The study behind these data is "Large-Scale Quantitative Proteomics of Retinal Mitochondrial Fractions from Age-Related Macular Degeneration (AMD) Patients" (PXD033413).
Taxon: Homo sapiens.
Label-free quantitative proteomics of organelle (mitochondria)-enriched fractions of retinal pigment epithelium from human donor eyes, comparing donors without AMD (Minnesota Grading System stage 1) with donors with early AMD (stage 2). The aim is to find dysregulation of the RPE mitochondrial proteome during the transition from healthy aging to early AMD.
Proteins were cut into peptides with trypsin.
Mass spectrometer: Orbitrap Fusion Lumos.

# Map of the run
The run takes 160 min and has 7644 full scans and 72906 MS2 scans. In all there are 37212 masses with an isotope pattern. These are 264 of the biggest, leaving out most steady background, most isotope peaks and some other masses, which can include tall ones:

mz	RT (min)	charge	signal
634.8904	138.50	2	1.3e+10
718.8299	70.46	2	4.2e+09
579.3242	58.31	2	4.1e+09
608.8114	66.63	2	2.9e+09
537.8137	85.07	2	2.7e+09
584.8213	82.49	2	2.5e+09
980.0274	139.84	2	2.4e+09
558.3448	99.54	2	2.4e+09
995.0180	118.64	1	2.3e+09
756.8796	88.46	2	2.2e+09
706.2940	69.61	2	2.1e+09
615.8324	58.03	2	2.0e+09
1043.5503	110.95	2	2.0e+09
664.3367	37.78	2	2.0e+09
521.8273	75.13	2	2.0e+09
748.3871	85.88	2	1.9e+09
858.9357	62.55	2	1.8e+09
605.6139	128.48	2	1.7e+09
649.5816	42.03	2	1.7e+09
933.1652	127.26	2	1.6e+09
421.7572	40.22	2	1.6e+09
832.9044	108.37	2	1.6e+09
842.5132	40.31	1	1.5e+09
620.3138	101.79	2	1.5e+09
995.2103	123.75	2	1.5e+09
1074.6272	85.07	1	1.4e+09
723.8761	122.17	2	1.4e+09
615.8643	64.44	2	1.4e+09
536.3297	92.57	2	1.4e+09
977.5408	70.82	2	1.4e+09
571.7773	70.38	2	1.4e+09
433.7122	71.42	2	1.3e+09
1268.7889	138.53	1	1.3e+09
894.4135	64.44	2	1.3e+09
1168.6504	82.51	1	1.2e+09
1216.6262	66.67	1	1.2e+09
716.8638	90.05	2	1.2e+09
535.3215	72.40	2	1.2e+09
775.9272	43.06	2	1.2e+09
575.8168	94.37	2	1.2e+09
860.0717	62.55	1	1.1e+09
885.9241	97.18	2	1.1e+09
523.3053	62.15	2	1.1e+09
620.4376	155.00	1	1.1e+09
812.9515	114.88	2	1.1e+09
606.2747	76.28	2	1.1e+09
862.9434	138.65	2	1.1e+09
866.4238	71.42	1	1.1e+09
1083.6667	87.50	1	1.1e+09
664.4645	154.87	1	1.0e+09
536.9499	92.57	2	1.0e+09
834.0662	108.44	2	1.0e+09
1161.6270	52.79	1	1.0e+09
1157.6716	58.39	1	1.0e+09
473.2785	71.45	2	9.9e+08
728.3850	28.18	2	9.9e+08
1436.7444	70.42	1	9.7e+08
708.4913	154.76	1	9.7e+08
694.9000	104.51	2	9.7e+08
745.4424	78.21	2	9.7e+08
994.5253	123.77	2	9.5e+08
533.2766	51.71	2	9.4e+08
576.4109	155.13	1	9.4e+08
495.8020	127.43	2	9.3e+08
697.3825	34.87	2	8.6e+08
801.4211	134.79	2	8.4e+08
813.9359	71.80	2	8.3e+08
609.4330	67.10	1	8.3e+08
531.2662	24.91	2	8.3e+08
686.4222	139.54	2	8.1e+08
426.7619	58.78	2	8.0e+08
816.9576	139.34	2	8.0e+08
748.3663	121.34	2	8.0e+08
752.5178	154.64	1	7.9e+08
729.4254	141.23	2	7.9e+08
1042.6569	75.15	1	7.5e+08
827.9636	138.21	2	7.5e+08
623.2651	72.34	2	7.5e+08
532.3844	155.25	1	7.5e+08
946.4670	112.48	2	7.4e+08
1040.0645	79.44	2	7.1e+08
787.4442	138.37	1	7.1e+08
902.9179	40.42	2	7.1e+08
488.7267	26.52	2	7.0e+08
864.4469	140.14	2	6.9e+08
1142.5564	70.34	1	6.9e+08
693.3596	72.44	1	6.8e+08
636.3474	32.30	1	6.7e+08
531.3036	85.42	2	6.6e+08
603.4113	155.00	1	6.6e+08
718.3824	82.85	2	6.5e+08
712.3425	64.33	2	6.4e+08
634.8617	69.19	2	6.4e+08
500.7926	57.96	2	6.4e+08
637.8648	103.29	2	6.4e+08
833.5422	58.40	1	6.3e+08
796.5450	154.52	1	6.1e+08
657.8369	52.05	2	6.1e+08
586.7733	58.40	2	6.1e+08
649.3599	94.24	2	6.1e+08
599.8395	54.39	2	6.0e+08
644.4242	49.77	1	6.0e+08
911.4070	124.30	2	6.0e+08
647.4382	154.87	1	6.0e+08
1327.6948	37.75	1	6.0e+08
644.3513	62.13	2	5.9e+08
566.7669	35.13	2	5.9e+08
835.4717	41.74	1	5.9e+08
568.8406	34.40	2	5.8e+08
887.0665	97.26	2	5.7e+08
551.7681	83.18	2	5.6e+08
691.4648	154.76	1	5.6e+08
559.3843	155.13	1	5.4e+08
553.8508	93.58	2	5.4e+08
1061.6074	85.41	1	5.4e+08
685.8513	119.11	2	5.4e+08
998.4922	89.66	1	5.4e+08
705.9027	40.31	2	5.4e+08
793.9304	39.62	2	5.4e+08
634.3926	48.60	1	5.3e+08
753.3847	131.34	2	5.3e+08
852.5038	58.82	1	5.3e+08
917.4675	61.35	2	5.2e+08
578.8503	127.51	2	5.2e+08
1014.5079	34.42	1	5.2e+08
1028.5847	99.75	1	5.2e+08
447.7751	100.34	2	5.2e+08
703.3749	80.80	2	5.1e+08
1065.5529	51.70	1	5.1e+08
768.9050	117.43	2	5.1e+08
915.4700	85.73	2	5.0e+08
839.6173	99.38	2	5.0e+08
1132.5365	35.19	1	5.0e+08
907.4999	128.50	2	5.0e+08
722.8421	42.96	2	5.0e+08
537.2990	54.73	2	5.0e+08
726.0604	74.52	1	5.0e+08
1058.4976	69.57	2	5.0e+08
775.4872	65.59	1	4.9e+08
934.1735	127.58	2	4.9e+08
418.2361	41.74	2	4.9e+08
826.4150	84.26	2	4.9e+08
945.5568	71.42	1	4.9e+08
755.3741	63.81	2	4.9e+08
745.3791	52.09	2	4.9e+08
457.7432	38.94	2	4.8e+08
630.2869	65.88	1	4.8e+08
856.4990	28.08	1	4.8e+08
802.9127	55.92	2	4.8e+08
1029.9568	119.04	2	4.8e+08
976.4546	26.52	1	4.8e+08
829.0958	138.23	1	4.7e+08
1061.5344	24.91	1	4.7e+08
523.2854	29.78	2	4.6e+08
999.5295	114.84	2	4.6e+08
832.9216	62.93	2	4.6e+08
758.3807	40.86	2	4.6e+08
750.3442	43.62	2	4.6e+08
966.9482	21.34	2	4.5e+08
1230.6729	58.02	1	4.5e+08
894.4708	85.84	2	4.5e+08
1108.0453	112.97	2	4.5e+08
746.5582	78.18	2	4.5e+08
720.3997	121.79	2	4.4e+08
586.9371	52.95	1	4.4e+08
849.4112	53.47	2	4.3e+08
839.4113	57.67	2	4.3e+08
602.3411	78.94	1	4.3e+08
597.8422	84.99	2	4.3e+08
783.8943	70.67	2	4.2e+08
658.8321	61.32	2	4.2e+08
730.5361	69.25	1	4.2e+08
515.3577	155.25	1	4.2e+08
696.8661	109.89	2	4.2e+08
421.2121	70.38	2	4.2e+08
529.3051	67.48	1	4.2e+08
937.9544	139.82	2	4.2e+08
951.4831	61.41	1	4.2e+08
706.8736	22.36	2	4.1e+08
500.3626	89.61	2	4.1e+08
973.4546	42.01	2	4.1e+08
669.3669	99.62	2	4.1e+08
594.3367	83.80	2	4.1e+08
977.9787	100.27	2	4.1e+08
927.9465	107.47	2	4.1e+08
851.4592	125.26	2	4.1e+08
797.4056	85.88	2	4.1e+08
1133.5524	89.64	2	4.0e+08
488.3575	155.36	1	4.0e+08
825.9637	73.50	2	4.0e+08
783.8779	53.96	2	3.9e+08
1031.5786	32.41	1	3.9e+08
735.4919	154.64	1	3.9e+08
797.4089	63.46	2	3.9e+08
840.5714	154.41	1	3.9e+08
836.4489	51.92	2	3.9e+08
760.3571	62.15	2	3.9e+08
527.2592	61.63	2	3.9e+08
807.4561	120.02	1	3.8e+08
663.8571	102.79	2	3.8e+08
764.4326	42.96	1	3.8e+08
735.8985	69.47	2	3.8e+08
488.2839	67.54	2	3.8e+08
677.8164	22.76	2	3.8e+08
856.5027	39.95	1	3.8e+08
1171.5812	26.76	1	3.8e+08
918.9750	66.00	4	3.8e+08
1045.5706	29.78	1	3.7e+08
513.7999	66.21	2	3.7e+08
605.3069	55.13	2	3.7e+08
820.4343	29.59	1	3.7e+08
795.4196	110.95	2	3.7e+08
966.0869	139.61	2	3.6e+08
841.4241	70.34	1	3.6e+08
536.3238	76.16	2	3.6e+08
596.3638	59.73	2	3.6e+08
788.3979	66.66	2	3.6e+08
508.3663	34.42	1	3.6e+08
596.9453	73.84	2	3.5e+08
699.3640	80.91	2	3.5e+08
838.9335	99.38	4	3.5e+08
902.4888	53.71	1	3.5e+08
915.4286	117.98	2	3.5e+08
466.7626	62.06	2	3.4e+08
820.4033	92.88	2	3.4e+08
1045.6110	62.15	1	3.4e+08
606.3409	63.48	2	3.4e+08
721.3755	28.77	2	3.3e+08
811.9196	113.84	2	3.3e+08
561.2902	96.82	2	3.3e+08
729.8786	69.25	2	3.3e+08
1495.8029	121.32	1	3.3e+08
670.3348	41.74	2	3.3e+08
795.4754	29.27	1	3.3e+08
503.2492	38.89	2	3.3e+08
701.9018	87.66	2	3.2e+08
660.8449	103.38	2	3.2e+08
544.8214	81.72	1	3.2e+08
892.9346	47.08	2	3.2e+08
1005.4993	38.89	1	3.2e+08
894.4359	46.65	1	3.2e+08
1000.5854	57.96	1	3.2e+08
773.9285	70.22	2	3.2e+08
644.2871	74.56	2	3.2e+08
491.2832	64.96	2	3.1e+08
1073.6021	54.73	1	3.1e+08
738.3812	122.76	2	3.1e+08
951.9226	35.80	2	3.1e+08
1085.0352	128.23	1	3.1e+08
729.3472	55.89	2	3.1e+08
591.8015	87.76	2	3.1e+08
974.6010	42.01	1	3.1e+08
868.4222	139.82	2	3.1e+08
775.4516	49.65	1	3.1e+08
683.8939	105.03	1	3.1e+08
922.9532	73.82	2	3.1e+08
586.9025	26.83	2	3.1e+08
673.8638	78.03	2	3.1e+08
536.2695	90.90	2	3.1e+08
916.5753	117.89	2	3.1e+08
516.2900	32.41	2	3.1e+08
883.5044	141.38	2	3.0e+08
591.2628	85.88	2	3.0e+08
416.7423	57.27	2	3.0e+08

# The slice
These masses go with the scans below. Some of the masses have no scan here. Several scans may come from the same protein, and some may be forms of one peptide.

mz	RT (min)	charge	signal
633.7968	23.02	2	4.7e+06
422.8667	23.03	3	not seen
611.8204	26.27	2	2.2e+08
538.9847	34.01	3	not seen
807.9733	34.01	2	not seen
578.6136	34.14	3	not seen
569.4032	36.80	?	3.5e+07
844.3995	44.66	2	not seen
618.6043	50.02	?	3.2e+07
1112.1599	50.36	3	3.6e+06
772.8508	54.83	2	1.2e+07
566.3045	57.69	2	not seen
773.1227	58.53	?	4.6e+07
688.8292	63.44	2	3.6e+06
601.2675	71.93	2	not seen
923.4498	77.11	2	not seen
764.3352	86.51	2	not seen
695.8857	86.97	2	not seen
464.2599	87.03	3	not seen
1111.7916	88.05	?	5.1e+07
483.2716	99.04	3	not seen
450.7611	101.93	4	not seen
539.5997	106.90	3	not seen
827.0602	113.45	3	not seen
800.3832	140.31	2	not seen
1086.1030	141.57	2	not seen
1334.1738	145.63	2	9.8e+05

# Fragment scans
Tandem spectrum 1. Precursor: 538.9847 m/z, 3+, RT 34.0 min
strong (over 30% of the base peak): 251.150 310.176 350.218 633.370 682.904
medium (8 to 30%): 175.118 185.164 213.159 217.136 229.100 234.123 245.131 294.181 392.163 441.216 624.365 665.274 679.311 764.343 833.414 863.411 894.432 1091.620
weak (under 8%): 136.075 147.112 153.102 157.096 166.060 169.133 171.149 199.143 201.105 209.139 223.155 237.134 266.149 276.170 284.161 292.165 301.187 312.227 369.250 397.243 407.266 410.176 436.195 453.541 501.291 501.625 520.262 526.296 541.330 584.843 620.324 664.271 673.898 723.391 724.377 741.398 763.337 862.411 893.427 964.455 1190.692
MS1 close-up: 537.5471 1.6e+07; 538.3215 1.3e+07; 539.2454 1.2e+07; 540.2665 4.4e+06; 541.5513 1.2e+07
Peak assignments:
175.118,y1 +R
741.398,y6
541.330,y9++ +VIK
584.843,y10++ +S
682.904,y12++ +VP
501.291,y13+++ +H
251.150,b2 +LH
350.218,b3 +V
633.370,b6 +PSV
723.391,y6-H2O
724.377,y6-NH3
624.365,y11-H2O++
673.898,y12-H2O++
223.155,a2
185.164,internal VI-CO
209.139,internal HV-CO
213.159,internal VI
237.134,internal HV
266.149,internal VPS-H2O
284.161,internal VPS
397.243,internal PSVI
501.625,y13+++ isotope
Candidates:
#1 LHVPSVIKPTRPDR, probability 0.99

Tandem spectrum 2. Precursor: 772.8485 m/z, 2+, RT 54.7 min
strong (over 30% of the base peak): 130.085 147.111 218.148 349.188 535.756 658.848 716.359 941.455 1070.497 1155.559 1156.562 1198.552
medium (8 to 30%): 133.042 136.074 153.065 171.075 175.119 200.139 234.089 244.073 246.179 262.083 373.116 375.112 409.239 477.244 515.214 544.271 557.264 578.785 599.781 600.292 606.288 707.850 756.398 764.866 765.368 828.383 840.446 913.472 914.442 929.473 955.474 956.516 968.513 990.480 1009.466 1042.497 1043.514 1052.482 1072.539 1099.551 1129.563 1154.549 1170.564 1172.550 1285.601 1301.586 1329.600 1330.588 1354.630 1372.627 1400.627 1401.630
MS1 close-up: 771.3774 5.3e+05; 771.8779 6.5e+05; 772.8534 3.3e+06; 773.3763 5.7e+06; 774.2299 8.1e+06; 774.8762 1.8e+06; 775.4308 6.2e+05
Peak assignments:
147.111,y1 +K
246.179,y2 +V
409.239,y3 +Y
262.083,b2 +C(+57.02)T
130.085,y1-NH3
244.073,b2-H2O
373.116,b3-H2O
133.042,a1
234.089,a2
136.074,imm. Y
Candidates:
#1 C(+57.02)TEPEDQLYYVK, probability 0.90

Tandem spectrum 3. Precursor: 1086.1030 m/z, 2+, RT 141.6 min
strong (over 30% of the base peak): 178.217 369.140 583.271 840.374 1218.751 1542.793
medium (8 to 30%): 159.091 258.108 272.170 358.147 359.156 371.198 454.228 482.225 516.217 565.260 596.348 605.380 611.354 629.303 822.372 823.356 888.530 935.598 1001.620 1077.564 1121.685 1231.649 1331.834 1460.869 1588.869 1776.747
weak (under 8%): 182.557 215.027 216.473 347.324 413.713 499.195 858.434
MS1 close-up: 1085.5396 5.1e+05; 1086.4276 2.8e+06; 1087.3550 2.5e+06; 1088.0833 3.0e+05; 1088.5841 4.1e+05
Peak assignments:
596.348,y5
935.598,y8 +LLL
1121.685,y10 +SV
1218.751,y11 +P
1331.834,y12 +L
1460.869,y13 +E
369.140,b4
482.225,b5 +L
583.271,b6 +T
840.374,b8 +QE
565.260,b6-H2O
822.372,b8-H2O
823.356,b8-NH3
454.228,a5
258.108,internal QE
359.156,internal TQE
Candidates:
#1 (-17.03)-QAADLTQELPSVLLLHQLAK, probability 0.90

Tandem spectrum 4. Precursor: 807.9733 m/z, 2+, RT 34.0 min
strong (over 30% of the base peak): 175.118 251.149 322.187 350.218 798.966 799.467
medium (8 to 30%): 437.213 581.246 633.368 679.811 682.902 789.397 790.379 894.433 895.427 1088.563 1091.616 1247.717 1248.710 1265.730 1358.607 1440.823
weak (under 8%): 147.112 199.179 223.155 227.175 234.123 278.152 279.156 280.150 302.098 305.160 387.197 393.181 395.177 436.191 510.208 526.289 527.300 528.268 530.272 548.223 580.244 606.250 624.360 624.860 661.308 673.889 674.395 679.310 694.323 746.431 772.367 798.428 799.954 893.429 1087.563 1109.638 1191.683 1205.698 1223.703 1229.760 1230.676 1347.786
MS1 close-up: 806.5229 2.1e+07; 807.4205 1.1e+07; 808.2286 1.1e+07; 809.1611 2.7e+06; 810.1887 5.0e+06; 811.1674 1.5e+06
Same neutral mass as scan 1, in a different charge state and at about the same time. Shared peaks include that scan's b2, b3, b6, y1 and y12++.
Peak assignments:
175.118,y1 +R
387.197,y3 +PD
1265.730,y11
682.902,y12++ +V
251.149,b2 +LH
350.218,b3 +V
633.368,b6 +PSV
1440.823,b13
1247.717,y11-H2O
1248.710,y11-NH3
624.360,y11-H2O++
624.860,y11-NH3++
674.395,y12-NH3++
223.155,a2
798.966,p-H2O++
799.467,p-NH3++
Candidates:
#1 LHVPSVIKPTRPDR, probability 0.90

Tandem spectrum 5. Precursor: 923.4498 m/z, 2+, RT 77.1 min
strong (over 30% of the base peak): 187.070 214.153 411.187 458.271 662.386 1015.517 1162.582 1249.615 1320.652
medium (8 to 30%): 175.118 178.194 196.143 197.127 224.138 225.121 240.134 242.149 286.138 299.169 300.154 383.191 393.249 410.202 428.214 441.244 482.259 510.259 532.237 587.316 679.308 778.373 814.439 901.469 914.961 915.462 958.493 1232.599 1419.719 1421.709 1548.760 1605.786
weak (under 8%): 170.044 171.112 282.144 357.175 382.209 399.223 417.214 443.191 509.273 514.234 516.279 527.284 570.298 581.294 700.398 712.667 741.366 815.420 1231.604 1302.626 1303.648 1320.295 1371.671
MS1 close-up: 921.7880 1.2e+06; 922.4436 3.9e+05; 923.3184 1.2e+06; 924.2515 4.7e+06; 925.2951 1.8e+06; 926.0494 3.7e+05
Peak assignments: no assignments
Candidates: no confident match
Seems to contain ions of: QLGEVASFGGSNIEPSVR/2 at m/z 923.97, with y1 175.118, b2 242.149, b3 299.169, b4 428.214, y4 458.271, b5 527.284, y5 587.316, y6 700.398, y7 814.439, y8 901.469, y9 958.493, y10 1015.517, y11 1162.582, y12 1249.615, y13 1320.652, y14 1419.719, y15 1548.760, y16 1605.786

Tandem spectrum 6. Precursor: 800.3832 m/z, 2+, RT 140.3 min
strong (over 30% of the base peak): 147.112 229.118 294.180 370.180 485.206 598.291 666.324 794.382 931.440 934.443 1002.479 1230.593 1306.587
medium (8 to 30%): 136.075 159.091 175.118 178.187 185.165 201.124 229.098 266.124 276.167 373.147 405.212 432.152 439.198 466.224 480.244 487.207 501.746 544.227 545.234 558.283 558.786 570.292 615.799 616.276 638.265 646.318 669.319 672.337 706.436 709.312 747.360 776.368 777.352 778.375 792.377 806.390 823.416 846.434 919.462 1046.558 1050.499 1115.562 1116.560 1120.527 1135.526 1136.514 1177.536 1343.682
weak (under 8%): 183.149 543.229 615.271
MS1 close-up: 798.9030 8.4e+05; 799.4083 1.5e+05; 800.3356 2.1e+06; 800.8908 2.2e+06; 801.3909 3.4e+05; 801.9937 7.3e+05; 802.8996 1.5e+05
Peak assignments:
147.112,y1 +K
294.180,y2 +F
480.244,y4 +GE
666.324,y5 +W
794.382,y6 +Q
931.440,y7 +H
466.224,y7++
1002.479,y8 +A
501.746,y8++
1115.562,y9 +L
558.283,y9++
1230.593,y10 +D
615.799,y10++
1343.682,y11 +L
672.337,y11++
370.180,b3 +C(+39.99)IL
485.206,b4 +D
598.291,b5 +L
669.319,b6 +A
806.390,b7 +H
934.443,b8 +Q
1120.527,b9 +W
1177.536,b10 +G
1306.587,b11 +E
405.212,y3-H2O
776.368,y6-H2O
777.352,y6-NH3
229.098,a2
570.292,a5
201.124,internal LD-CO
229.118,internal LD
266.124,internal HQ
373.147,internal WGE
159.091,imm. W
558.786,y9++ isotope
Candidates:
#1 C(+39.99)ILDLAHQWGEFK, probability 0.75

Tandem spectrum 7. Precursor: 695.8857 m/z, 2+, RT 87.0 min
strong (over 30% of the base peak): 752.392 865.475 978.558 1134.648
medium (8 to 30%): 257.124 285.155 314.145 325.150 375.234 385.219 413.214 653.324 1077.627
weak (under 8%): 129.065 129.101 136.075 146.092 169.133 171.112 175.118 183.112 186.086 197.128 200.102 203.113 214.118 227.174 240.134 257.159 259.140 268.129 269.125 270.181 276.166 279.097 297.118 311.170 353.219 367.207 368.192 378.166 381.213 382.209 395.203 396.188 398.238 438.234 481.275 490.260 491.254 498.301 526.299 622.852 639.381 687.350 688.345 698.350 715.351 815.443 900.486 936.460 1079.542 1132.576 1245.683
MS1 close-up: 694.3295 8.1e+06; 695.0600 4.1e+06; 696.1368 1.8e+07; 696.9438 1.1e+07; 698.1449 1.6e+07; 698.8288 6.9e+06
Peak assignments:
175.118,y1 +R
276.166,y2 +T
375.234,y3 +V
490.260,y4 +D
653.324,y5 +Y
752.392,y6 +V
865.475,y7 +L
978.558,y8 +I
1077.627,y9 +V
1134.648,y10 +G
129.065,b2 +GA
257.124,b3 +Q
314.145,b4 +G
413.214,b5 +V
526.299,b6 +I
639.381,b7 +L
259.140,y2-NH3
481.275,y8-NH3++
1245.683,y11-NH3
622.852,y11-H2O++
297.118,b4-NH3
395.203,b5-H2O
396.188,b5-NH3
385.219,a5
498.301,a6
186.086,internal QG
200.102,internal AQ
227.174,internal IL
270.181,internal GVI
279.097,internal YD
285.155,internal QGV
378.166,internal VYD
398.238,internal QGVI
136.075,imm. Y
Candidates:
#1 GAQGVILVYDVTR, probability 0.99

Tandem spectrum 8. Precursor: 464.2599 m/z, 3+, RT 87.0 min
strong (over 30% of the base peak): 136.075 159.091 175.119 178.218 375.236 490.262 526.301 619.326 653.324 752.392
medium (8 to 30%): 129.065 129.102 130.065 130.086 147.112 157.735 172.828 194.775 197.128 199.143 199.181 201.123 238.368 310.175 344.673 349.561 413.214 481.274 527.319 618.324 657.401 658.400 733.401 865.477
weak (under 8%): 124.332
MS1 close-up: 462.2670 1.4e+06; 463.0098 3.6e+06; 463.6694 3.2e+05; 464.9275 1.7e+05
The same neutral mass as scan 7, at another charge and at about the same time. The peaks in common include that scan's b5, b6, y1, y3, y4, y5, y6 and y7.
Peak assignments:
175.119,y1 +R
375.236,y3 +VT
490.262,y4 +D
653.324,y5 +Y
752.392,y6 +V
865.477,y7 +L
129.065,b2 +GA
413.214,b5 +QGV
526.301,b6 +I
481.274,y8-NH3++
201.123,internal VT
136.075,imm. Y
Candidates:
#1 GAQGVILVYDVTR, probability 0.99

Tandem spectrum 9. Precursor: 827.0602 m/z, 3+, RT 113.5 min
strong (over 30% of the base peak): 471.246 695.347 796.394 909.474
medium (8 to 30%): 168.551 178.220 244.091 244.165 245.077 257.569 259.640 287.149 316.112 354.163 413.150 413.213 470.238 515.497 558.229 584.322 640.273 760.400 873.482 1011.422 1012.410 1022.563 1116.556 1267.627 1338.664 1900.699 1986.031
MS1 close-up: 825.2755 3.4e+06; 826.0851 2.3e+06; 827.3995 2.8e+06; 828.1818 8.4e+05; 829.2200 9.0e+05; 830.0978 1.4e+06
Peak assignments:
413.213,y3 +HEK
470.238,y4 +G
695.347,y6 +PQ
796.394,y7 +T
909.474,y8 +I
1022.563,y9 +L
558.229,b4
413.150,b3-NH3
640.273,b5-NH3
1011.422,b8-H2O
1012.410,b8-NH3
287.149,a2
244.091,internal DQ
245.077,internal DE
316.112,internal ADE
471.246,internal DELI
Candidates:
#1 QWDQVEQDLADELITPQGHEK, probability 0.90

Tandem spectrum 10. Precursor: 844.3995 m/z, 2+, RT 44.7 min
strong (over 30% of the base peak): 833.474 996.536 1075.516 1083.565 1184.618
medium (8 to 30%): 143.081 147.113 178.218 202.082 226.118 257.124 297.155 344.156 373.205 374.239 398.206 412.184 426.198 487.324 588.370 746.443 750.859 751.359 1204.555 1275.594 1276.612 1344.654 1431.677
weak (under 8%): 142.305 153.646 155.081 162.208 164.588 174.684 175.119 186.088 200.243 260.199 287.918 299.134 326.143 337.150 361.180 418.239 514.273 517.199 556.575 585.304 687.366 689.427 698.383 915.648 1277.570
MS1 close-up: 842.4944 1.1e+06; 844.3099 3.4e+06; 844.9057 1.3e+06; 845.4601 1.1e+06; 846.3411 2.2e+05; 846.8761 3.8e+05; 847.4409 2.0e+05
Peak assignments:
147.113,y1 +K
260.199,y2 +L
374.239,y3 +N
487.324,y4 +L
588.370,y5 +T
689.427,y6 +T
746.443,y7 +G
833.474,y8 +S
996.536,y9 +Y
1083.565,y10 +S
1184.618,y11 +T
1344.654,y12 +C(+57.02)
1431.677,y13 +S
143.081,b2 +AA
257.124,b3 +N
344.156,b4 +S
326.143,b4-H2O
186.088,internal AN
202.082,internal NS
373.205,internal GTTL
Candidates:
#1 AANSC(+57.02)TSYSGTTLNLK, probability 0.99
Apparently also in the isolation window: GEPGAAEPSAC(+57.02)LEAATR/2 at m/z 843.89, with y1 175.119, b5 412.184, y4 418.239, y10 1075.516, y11 1204.555, y12 1275.594

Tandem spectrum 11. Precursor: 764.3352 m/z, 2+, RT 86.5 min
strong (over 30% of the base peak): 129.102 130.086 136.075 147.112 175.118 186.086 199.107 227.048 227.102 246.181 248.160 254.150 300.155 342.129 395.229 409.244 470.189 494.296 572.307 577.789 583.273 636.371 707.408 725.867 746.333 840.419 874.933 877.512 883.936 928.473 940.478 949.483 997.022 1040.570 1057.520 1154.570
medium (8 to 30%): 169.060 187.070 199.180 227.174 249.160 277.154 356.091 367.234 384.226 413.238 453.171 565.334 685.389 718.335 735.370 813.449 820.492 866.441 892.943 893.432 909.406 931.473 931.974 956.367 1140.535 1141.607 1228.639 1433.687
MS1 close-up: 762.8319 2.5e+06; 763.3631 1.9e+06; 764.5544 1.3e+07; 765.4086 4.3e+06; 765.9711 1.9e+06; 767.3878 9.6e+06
Peak assignments: no assignments
Candidates: no confident match

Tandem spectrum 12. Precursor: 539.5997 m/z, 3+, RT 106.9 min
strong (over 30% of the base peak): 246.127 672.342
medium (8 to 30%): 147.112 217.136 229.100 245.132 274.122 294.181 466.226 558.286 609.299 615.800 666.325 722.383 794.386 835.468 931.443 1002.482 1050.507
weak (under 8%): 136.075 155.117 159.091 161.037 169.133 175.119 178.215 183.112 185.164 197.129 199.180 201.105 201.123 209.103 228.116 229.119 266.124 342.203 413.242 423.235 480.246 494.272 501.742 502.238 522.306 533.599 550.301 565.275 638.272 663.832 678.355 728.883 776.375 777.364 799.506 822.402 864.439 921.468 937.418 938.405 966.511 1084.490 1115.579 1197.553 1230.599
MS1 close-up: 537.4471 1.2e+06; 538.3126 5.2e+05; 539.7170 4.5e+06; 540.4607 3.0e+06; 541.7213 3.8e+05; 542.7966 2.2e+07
Peak assignments:
147.112,y1 +K
294.181,y2 +F
480.246,y4 +GE
666.325,y5 +W
794.386,y6 +Q
931.443,y7 +H
466.226,y7++
1002.482,y8 +A
501.742,y8++
558.286,y9++ +L
1230.599,y10 +D
615.800,y10++
672.342,y11++ +L
728.883,y12++ +I
274.122,b2 +C(+57.02)I
502.238,b4 +LD
776.375,y6-H2O
777.364,y6-NH3
663.832,y11-NH3++
246.127,a2
533.599,p-H2O+++
201.123,internal LD-CO
209.103,internal AH
229.119,internal LD
266.124,internal HQ
342.203,internal ILD
413.242,internal LDLA
159.091,imm. W
Candidates:
#1 C(+57.02)ILDLAHQWGEFK, probability 0.99
Apparently also in the isolation window: LMLLDATFR/2 at m/z 540.30, with y1 175.119, b2 245.132, y3 423.235, y4 494.272, y5 609.299, y6 722.383, y7 835.468, y8 966.511

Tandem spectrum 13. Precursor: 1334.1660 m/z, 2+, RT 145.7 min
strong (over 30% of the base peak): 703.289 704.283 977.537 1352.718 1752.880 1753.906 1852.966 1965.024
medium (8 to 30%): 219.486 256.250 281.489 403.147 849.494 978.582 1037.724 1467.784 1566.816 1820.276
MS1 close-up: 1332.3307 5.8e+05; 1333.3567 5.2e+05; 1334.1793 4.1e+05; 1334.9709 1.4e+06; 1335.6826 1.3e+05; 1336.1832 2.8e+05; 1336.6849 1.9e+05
Peak assignments:
849.494,y7
977.537,y8 +Q
1352.718,y11 +FLD
1467.784,y12 +D
1566.816,y13 +V
1752.880,y15 +GE
1965.024,y17 +LV
403.147,b4
703.289,b7 +SNV
Candidates:
#1 DSEASNVLVGEVDFLDQPFIAFVR, probability 0.90

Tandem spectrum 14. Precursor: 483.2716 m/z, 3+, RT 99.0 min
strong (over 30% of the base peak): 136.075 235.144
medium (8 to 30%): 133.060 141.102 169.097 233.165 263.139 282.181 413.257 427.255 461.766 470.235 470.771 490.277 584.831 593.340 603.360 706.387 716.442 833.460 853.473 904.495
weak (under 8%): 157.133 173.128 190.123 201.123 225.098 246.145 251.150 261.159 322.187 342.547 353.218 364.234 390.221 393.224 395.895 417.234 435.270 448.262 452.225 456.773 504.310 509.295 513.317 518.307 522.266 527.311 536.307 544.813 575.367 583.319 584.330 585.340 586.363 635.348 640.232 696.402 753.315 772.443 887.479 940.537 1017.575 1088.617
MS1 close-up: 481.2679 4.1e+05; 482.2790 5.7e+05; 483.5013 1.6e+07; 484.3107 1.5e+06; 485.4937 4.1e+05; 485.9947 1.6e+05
Peak assignments:
133.060,y1 +N
246.145,y2 +L
470.235,y4 +HS
583.319,y5 +I
696.402,y6 +L
833.460,y7 +H
417.234,y7++
904.495,y8 +A
1017.575,y9 +I
509.295,y9++
1088.617,y10 +A
544.813,y10++
593.340,y11++ +P
395.895,y11+++
263.139,b2 +YV
452.225,y4-H2O
887.479,y8-NH3
584.330,y11-H2O++
584.831,y11-NH3++
235.144,a2
141.102,internal PA-CO
169.097,internal PA
173.128,internal SL-CO
201.123,internal SL
225.098,internal HS
251.150,internal HL
282.181,internal PAI
322.187,internal IAH
353.218,internal PAIA
364.234,internal HLI
393.224,internal AIAH
435.270,internal IAHL
490.277,internal PAIAH
603.360,internal PAIAHL
136.075,imm. Y
Candidates:
#1 YVPAIAHLIHSLN, probability 0.99

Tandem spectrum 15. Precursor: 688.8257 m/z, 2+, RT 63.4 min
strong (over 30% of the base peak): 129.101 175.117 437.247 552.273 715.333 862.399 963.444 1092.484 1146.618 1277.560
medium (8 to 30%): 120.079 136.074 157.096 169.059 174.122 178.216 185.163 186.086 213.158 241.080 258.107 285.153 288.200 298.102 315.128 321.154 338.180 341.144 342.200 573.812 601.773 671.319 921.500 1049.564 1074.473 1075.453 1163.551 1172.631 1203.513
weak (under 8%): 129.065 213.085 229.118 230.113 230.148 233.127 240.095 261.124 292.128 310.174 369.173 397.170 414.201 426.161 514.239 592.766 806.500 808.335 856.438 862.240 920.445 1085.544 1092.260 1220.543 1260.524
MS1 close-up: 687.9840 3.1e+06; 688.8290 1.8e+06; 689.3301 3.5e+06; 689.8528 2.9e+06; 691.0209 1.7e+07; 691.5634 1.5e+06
Peak assignments:
175.117,y1 +R
338.180,y2 +Y
437.247,y3 +V
552.273,y4 +D
715.333,y5 +Y
862.399,y6 +F
963.444,y7 +T
1092.484,y8 +E
1220.543,y9 +Q
1277.560,y10 +G
157.096,b2 +VG
285.153,b3 +Q
321.154,y2-NH3
1074.473,y8-H2O
1075.453,y8-NH3
1203.513,y9-NH3
601.773,y9-H2O++
1260.524,y10-NH3
397.170,b4-NH3
808.335,b7-NH3
129.101,a2
186.086,internal GQ
230.113,internal QE-CO
240.095,internal QE-H2O
258.107,internal QE
315.128,internal GQE
426.161,internal FYD
120.079,imm. F
136.074,imm. Y
Candidates:
#1 VGQETFYDVYR, probability 0.99

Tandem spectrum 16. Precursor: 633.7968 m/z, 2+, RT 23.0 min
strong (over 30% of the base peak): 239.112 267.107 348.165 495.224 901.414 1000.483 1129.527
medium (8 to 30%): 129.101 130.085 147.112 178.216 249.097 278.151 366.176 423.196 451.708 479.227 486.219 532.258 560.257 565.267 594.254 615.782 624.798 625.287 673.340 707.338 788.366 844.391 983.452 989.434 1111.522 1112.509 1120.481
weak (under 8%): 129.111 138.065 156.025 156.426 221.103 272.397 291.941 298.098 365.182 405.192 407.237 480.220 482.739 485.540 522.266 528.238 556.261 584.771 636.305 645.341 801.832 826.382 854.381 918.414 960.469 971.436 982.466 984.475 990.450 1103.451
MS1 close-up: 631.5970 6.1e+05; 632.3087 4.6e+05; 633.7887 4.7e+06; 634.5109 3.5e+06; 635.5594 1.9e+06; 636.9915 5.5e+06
Peak assignments:
147.112,y1 +K
278.151,y2 +M
365.182,y3 +S
479.227,y4 +N
594.254,y5 +D
707.338,y6 +I
844.391,y7 +H
901.414,y8 +G
1000.483,y9 +V
1129.527,y10 +E
565.267,y10++
267.107,b2 +HE
366.176,b3 +V
423.196,b4 +G
560.257,b5 +H
673.340,b6 +I
788.366,b7 +D
451.708,b8++ +N
989.434,b9 +S
495.224,b9++
1120.481,b10 +M
129.101,y1-H2O
130.085,y1-NH3
826.382,y7-H2O
982.466,y9-H2O
983.452,y9-NH3
1111.522,y10-H2O
1112.509,y10-NH3
556.261,y10-H2O++
249.097,b2-H2O
348.165,b3-H2O
405.192,b4-H2O
971.436,b9-H2O
486.219,b9-H2O++
1103.451,b10-NH3
239.112,a2
532.258,a5
645.341,a6
624.798,p-H2O++
625.287,p-NH3++
407.237,internal VGHI
480.220,internal HIDN
Candidates:
#1 HEVGHIDNSMK, probability 0.99

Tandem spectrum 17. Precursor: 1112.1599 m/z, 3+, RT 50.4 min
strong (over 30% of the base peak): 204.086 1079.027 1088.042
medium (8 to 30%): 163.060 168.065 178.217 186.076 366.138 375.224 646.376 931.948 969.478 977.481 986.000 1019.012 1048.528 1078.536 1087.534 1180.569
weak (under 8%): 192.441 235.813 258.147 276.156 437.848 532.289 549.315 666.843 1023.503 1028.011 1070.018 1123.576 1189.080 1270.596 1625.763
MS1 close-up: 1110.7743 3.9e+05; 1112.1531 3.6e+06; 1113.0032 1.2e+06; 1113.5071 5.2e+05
Peak assignments:
276.156,y2 +EK
375.224,y3 +V
646.376,y6 +GTI
1123.576,y10
549.315,b5
258.147,y2-H2O
532.289,b5-NH3
1078.536,b10-H2O
168.065,HexNAc-2H2O oxonium
186.076,HexNAc-H2O oxonium
204.086,HexNAc oxonium
366.138,HexHexNAc oxonium
986.000,Y0++
1087.534,Y1++
1189.080,Y2++
1088.042,Y1++ isotope
Candidates:
#1 QAIHVGNQTFNDGTIVEK plus an N-glycan near 1362 Da; its composition is open, taking the precursor as the M+1 isotope peak, probability 0.90

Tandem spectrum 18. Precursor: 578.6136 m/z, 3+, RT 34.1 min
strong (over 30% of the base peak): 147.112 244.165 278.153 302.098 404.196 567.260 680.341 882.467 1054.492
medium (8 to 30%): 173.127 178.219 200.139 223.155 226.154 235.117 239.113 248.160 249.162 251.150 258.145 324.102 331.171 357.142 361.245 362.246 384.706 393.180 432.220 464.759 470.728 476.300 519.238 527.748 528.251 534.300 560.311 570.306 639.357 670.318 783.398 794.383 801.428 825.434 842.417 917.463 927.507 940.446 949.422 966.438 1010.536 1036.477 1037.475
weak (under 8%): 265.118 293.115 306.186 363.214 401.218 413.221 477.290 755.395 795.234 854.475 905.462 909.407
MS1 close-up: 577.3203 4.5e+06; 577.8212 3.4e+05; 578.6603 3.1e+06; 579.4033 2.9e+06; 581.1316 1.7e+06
Peak assignments:
147.112,y1 +K
244.165,y2 +P
404.196,y3 +C(+57.02)
567.260,y4 +Y
680.341,y5 +L
794.383,y6 +N
909.407,y7 +D
966.438,y8 +G
226.154,b2 +KP
363.214,b3 +H
476.300,b4 +L
639.357,b5 +Y
384.706,b6++ +E
825.434,b7 +G
413.221,b7++
940.446,b8 +D
470.728,b8++
1054.492,b9 +N
527.748,b9++
949.422,y8-NH3
1036.477,b9-H2O
1037.475,b9-NH3
519.238,b9-NH3++
223.155,internal HL-CO
235.117,internal PH
251.150,internal HL
302.098,internal EGD
324.102,internal YC(+57.02)
528.251,b9++ isotope
Candidates:
#1 KPHLYEGDNLYC(+57.02)PK, probability 0.99

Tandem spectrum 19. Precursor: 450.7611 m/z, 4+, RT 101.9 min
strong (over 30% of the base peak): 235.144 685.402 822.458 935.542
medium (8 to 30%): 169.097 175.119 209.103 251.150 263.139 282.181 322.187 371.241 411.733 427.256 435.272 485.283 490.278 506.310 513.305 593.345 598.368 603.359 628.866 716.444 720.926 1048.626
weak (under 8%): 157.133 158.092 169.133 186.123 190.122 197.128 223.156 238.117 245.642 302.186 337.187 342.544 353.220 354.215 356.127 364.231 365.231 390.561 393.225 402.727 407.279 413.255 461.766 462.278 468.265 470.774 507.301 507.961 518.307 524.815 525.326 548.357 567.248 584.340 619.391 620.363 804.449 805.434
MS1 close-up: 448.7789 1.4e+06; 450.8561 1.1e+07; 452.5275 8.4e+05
Against scan 14, this peptide measures about 352.22 Da heavier. The peaks in common include scan 14's b2. Shifted by that mass: that scan's y1 to 485.283 (y4 here), y2 to 598.368 (y5 here), y4 to 822.458 (y7 here), y5 to 935.542 (y8 here), y6 to 1048.626 (y9 here).
Peak assignments:
175.119,y1 +R
371.241,y3 +PV
186.123,y3++
485.283,y4 +N
598.368,y5 +L
685.402,y6 +S
822.458,y7 +H
411.733,y7++
935.542,y8 +I
1048.626,y9 +L
524.815,y9++
593.345,y10++ +H
628.866,y11++ +A
720.926,y13++ +AI
513.305,y14+++ +P
263.139,b2 +YV
158.092,y1-NH3
354.215,y3-NH3
804.449,y7-H2O
805.434,y7-NH3
402.727,y7-H2O++
584.340,y10-H2O++
235.144,a2
169.097,internal PA
169.133,internal VP-CO
197.128,internal VP
209.103,internal AH
223.156,internal HL-CO
251.150,internal HL
282.181,internal PAI
322.187,internal IAH
353.220,internal PAIA
364.231,internal HLI
393.225,internal AIAH
435.272,internal IAHL
490.278,internal PAIAH
603.359,internal PAIAHL
Candidates:
#1 YVPAIAHLIHSLNPVR, probability 0.99

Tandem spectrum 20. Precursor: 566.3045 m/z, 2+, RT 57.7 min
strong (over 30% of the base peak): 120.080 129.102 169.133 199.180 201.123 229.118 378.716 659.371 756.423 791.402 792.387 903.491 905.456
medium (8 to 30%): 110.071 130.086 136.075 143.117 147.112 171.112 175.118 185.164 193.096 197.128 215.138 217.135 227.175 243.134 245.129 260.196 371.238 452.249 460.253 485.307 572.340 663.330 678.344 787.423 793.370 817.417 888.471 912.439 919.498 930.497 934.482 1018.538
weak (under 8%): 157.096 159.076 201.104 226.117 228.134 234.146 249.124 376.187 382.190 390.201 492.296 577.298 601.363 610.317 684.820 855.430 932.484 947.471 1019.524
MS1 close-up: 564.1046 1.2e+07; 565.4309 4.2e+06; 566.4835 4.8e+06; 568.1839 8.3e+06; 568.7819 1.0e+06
Peak assignments:
147.112,y1 +K
260.196,y2 +L
485.307,y4 +PQ
572.340,y5 +S
659.371,y6 +S
756.423,y7 +P
378.716,y7++
903.491,y8 +F
452.249,y8++
229.118,b2 +VE
376.187,b3 +F
129.102,y1-H2O
130.086,y1-NH3
201.123,a2
226.117,internal PQ
245.129,internal FP
610.317,internal PSSPQL
120.080,imm. F
Candidates:
#1 VEFPSSPQLK, probability 0.99

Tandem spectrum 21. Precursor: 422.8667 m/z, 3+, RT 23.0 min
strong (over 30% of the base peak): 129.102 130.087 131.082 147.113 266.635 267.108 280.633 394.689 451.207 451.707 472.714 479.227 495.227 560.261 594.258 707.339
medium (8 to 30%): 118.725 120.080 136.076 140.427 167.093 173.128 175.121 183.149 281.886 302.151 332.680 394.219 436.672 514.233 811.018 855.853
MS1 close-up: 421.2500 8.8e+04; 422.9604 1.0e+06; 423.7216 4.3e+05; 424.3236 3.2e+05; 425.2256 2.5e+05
Same neutral mass as scan 16, in a different charge state and at about the same time. Recurring here: scan 16's b2, b5, b8++, b9++, y1, y4, y5 and y6.
Peak assignments:
147.113,y1 +K
479.227,y4 +NSM
594.258,y5 +D
707.339,y6 +I
451.207,y8++ +GH
267.108,b2 +HE
560.261,b5 +VGH
280.633,b5++
394.689,b7++ +ID
451.707,b8++ +N
495.227,b9++ +S
129.102,y1-H2O
130.087,y1-NH3
Candidates:
#1 HEVGHIDNSMK, probability 0.99

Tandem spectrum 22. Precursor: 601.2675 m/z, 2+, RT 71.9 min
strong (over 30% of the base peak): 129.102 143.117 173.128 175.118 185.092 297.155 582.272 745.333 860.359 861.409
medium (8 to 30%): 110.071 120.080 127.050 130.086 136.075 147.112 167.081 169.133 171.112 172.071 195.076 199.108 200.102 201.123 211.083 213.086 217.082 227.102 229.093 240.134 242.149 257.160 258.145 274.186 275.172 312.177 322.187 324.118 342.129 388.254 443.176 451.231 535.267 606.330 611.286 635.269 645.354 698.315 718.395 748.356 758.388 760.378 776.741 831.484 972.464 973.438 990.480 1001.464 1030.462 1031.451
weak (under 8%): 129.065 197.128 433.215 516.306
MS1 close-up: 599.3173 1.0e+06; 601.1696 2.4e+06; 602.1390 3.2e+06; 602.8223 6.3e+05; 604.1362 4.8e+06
Peak assignments:
175.118,y1 +R
322.187,y2 +F
451.231,y3 +E
582.272,y4 +M
745.333,y5 +Y
860.359,y6 +D
973.438,y7 +L
1030.462,y8 +G
172.071,b2 +GN
229.093,b3 +G
433.215,y3-H2O
211.083,b3-H2O
120.080,imm. F
136.075,imm. Y
Candidates:
#1 GNGLDYMEFR, probability 0.99

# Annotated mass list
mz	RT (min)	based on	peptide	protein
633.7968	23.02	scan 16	HEVGHIDNSMK	ERGIC1
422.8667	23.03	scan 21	HEVGHIDNSMK	ERGIC1
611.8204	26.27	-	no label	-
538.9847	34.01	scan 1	LHVPSVIKPTRPDR	SLC4A5
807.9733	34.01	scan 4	LHVPSVIKPTRPDR	SLC4A5
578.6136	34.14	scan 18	KPHLYEGDNLYC(+57.02)PK	TTC7A
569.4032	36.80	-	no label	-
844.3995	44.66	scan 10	AANSC(+57.02)TSYSGTTLNLK	LIMCH1
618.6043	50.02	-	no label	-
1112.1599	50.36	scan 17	QAIHVGNQTFNDGTIVEK with an N-glycan of about 1362 Da, composition not settled, taking the precursor as the M+1 isotope peak	CPVL
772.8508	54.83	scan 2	C(+57.02)TEPEDQLYYVK	CPVL
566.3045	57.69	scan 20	VEFPSSPQLK	LIMCH1
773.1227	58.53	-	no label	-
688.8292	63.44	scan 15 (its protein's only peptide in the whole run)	VGQETFYDVYR	UQCC5 (rests on one peptide)
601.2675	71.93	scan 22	GNGLDYMEFR	SLC4A5
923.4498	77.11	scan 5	no label	-
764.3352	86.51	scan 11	no label	-
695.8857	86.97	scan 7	GAQGVILVYDVTR	RAB18
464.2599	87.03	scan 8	GAQGVILVYDVTR	RAB18
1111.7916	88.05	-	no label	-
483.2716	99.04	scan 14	YVPAIAHLIHSLN	CPVL
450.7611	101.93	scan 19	YVPAIAHLIHSLNPVR	CPVL
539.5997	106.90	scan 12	C(+57.02)ILDLAHQWGEFK	BCAT1
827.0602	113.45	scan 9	QWDQVEQDLADELITPQGHEK	GNPTG
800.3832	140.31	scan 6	C(+39.99)ILDLAHQWGEFK (uncertain)	BCAT1, if the peptide is right
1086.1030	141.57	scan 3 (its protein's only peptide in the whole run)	(-17.03)-QAADLTQELPSVLLLHQLAK	B3GLCT (rests on one peptide)
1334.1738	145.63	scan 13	DSEASNVLVGEVDFLDQPFIAFVR	SLC4A5

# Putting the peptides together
- Scans 1, 4, 13 and 22: 3 peptides of Electrogenic sodium bicarbonate cotransporter 4 (SLC4A5, Q9BY07). These scans cover residues 301-324, 597-606 and 804-817 of its 1137 residues.
- Scans 2, 14, 17 and 19: 4 peptides of Probable serine carboxypeptidase CPVL (CPVL, Q9H3G5). These scans cover residues 209-224, 320-331 and 340-357 of its 476 residues.
- Scans 10 and 20: 2 peptides of LIM and calponin homology domains-containing protein 1 (LIMCH1, Q9UPQ0). These scans cover residues 136-151 and 676-685 of its 1083 residues.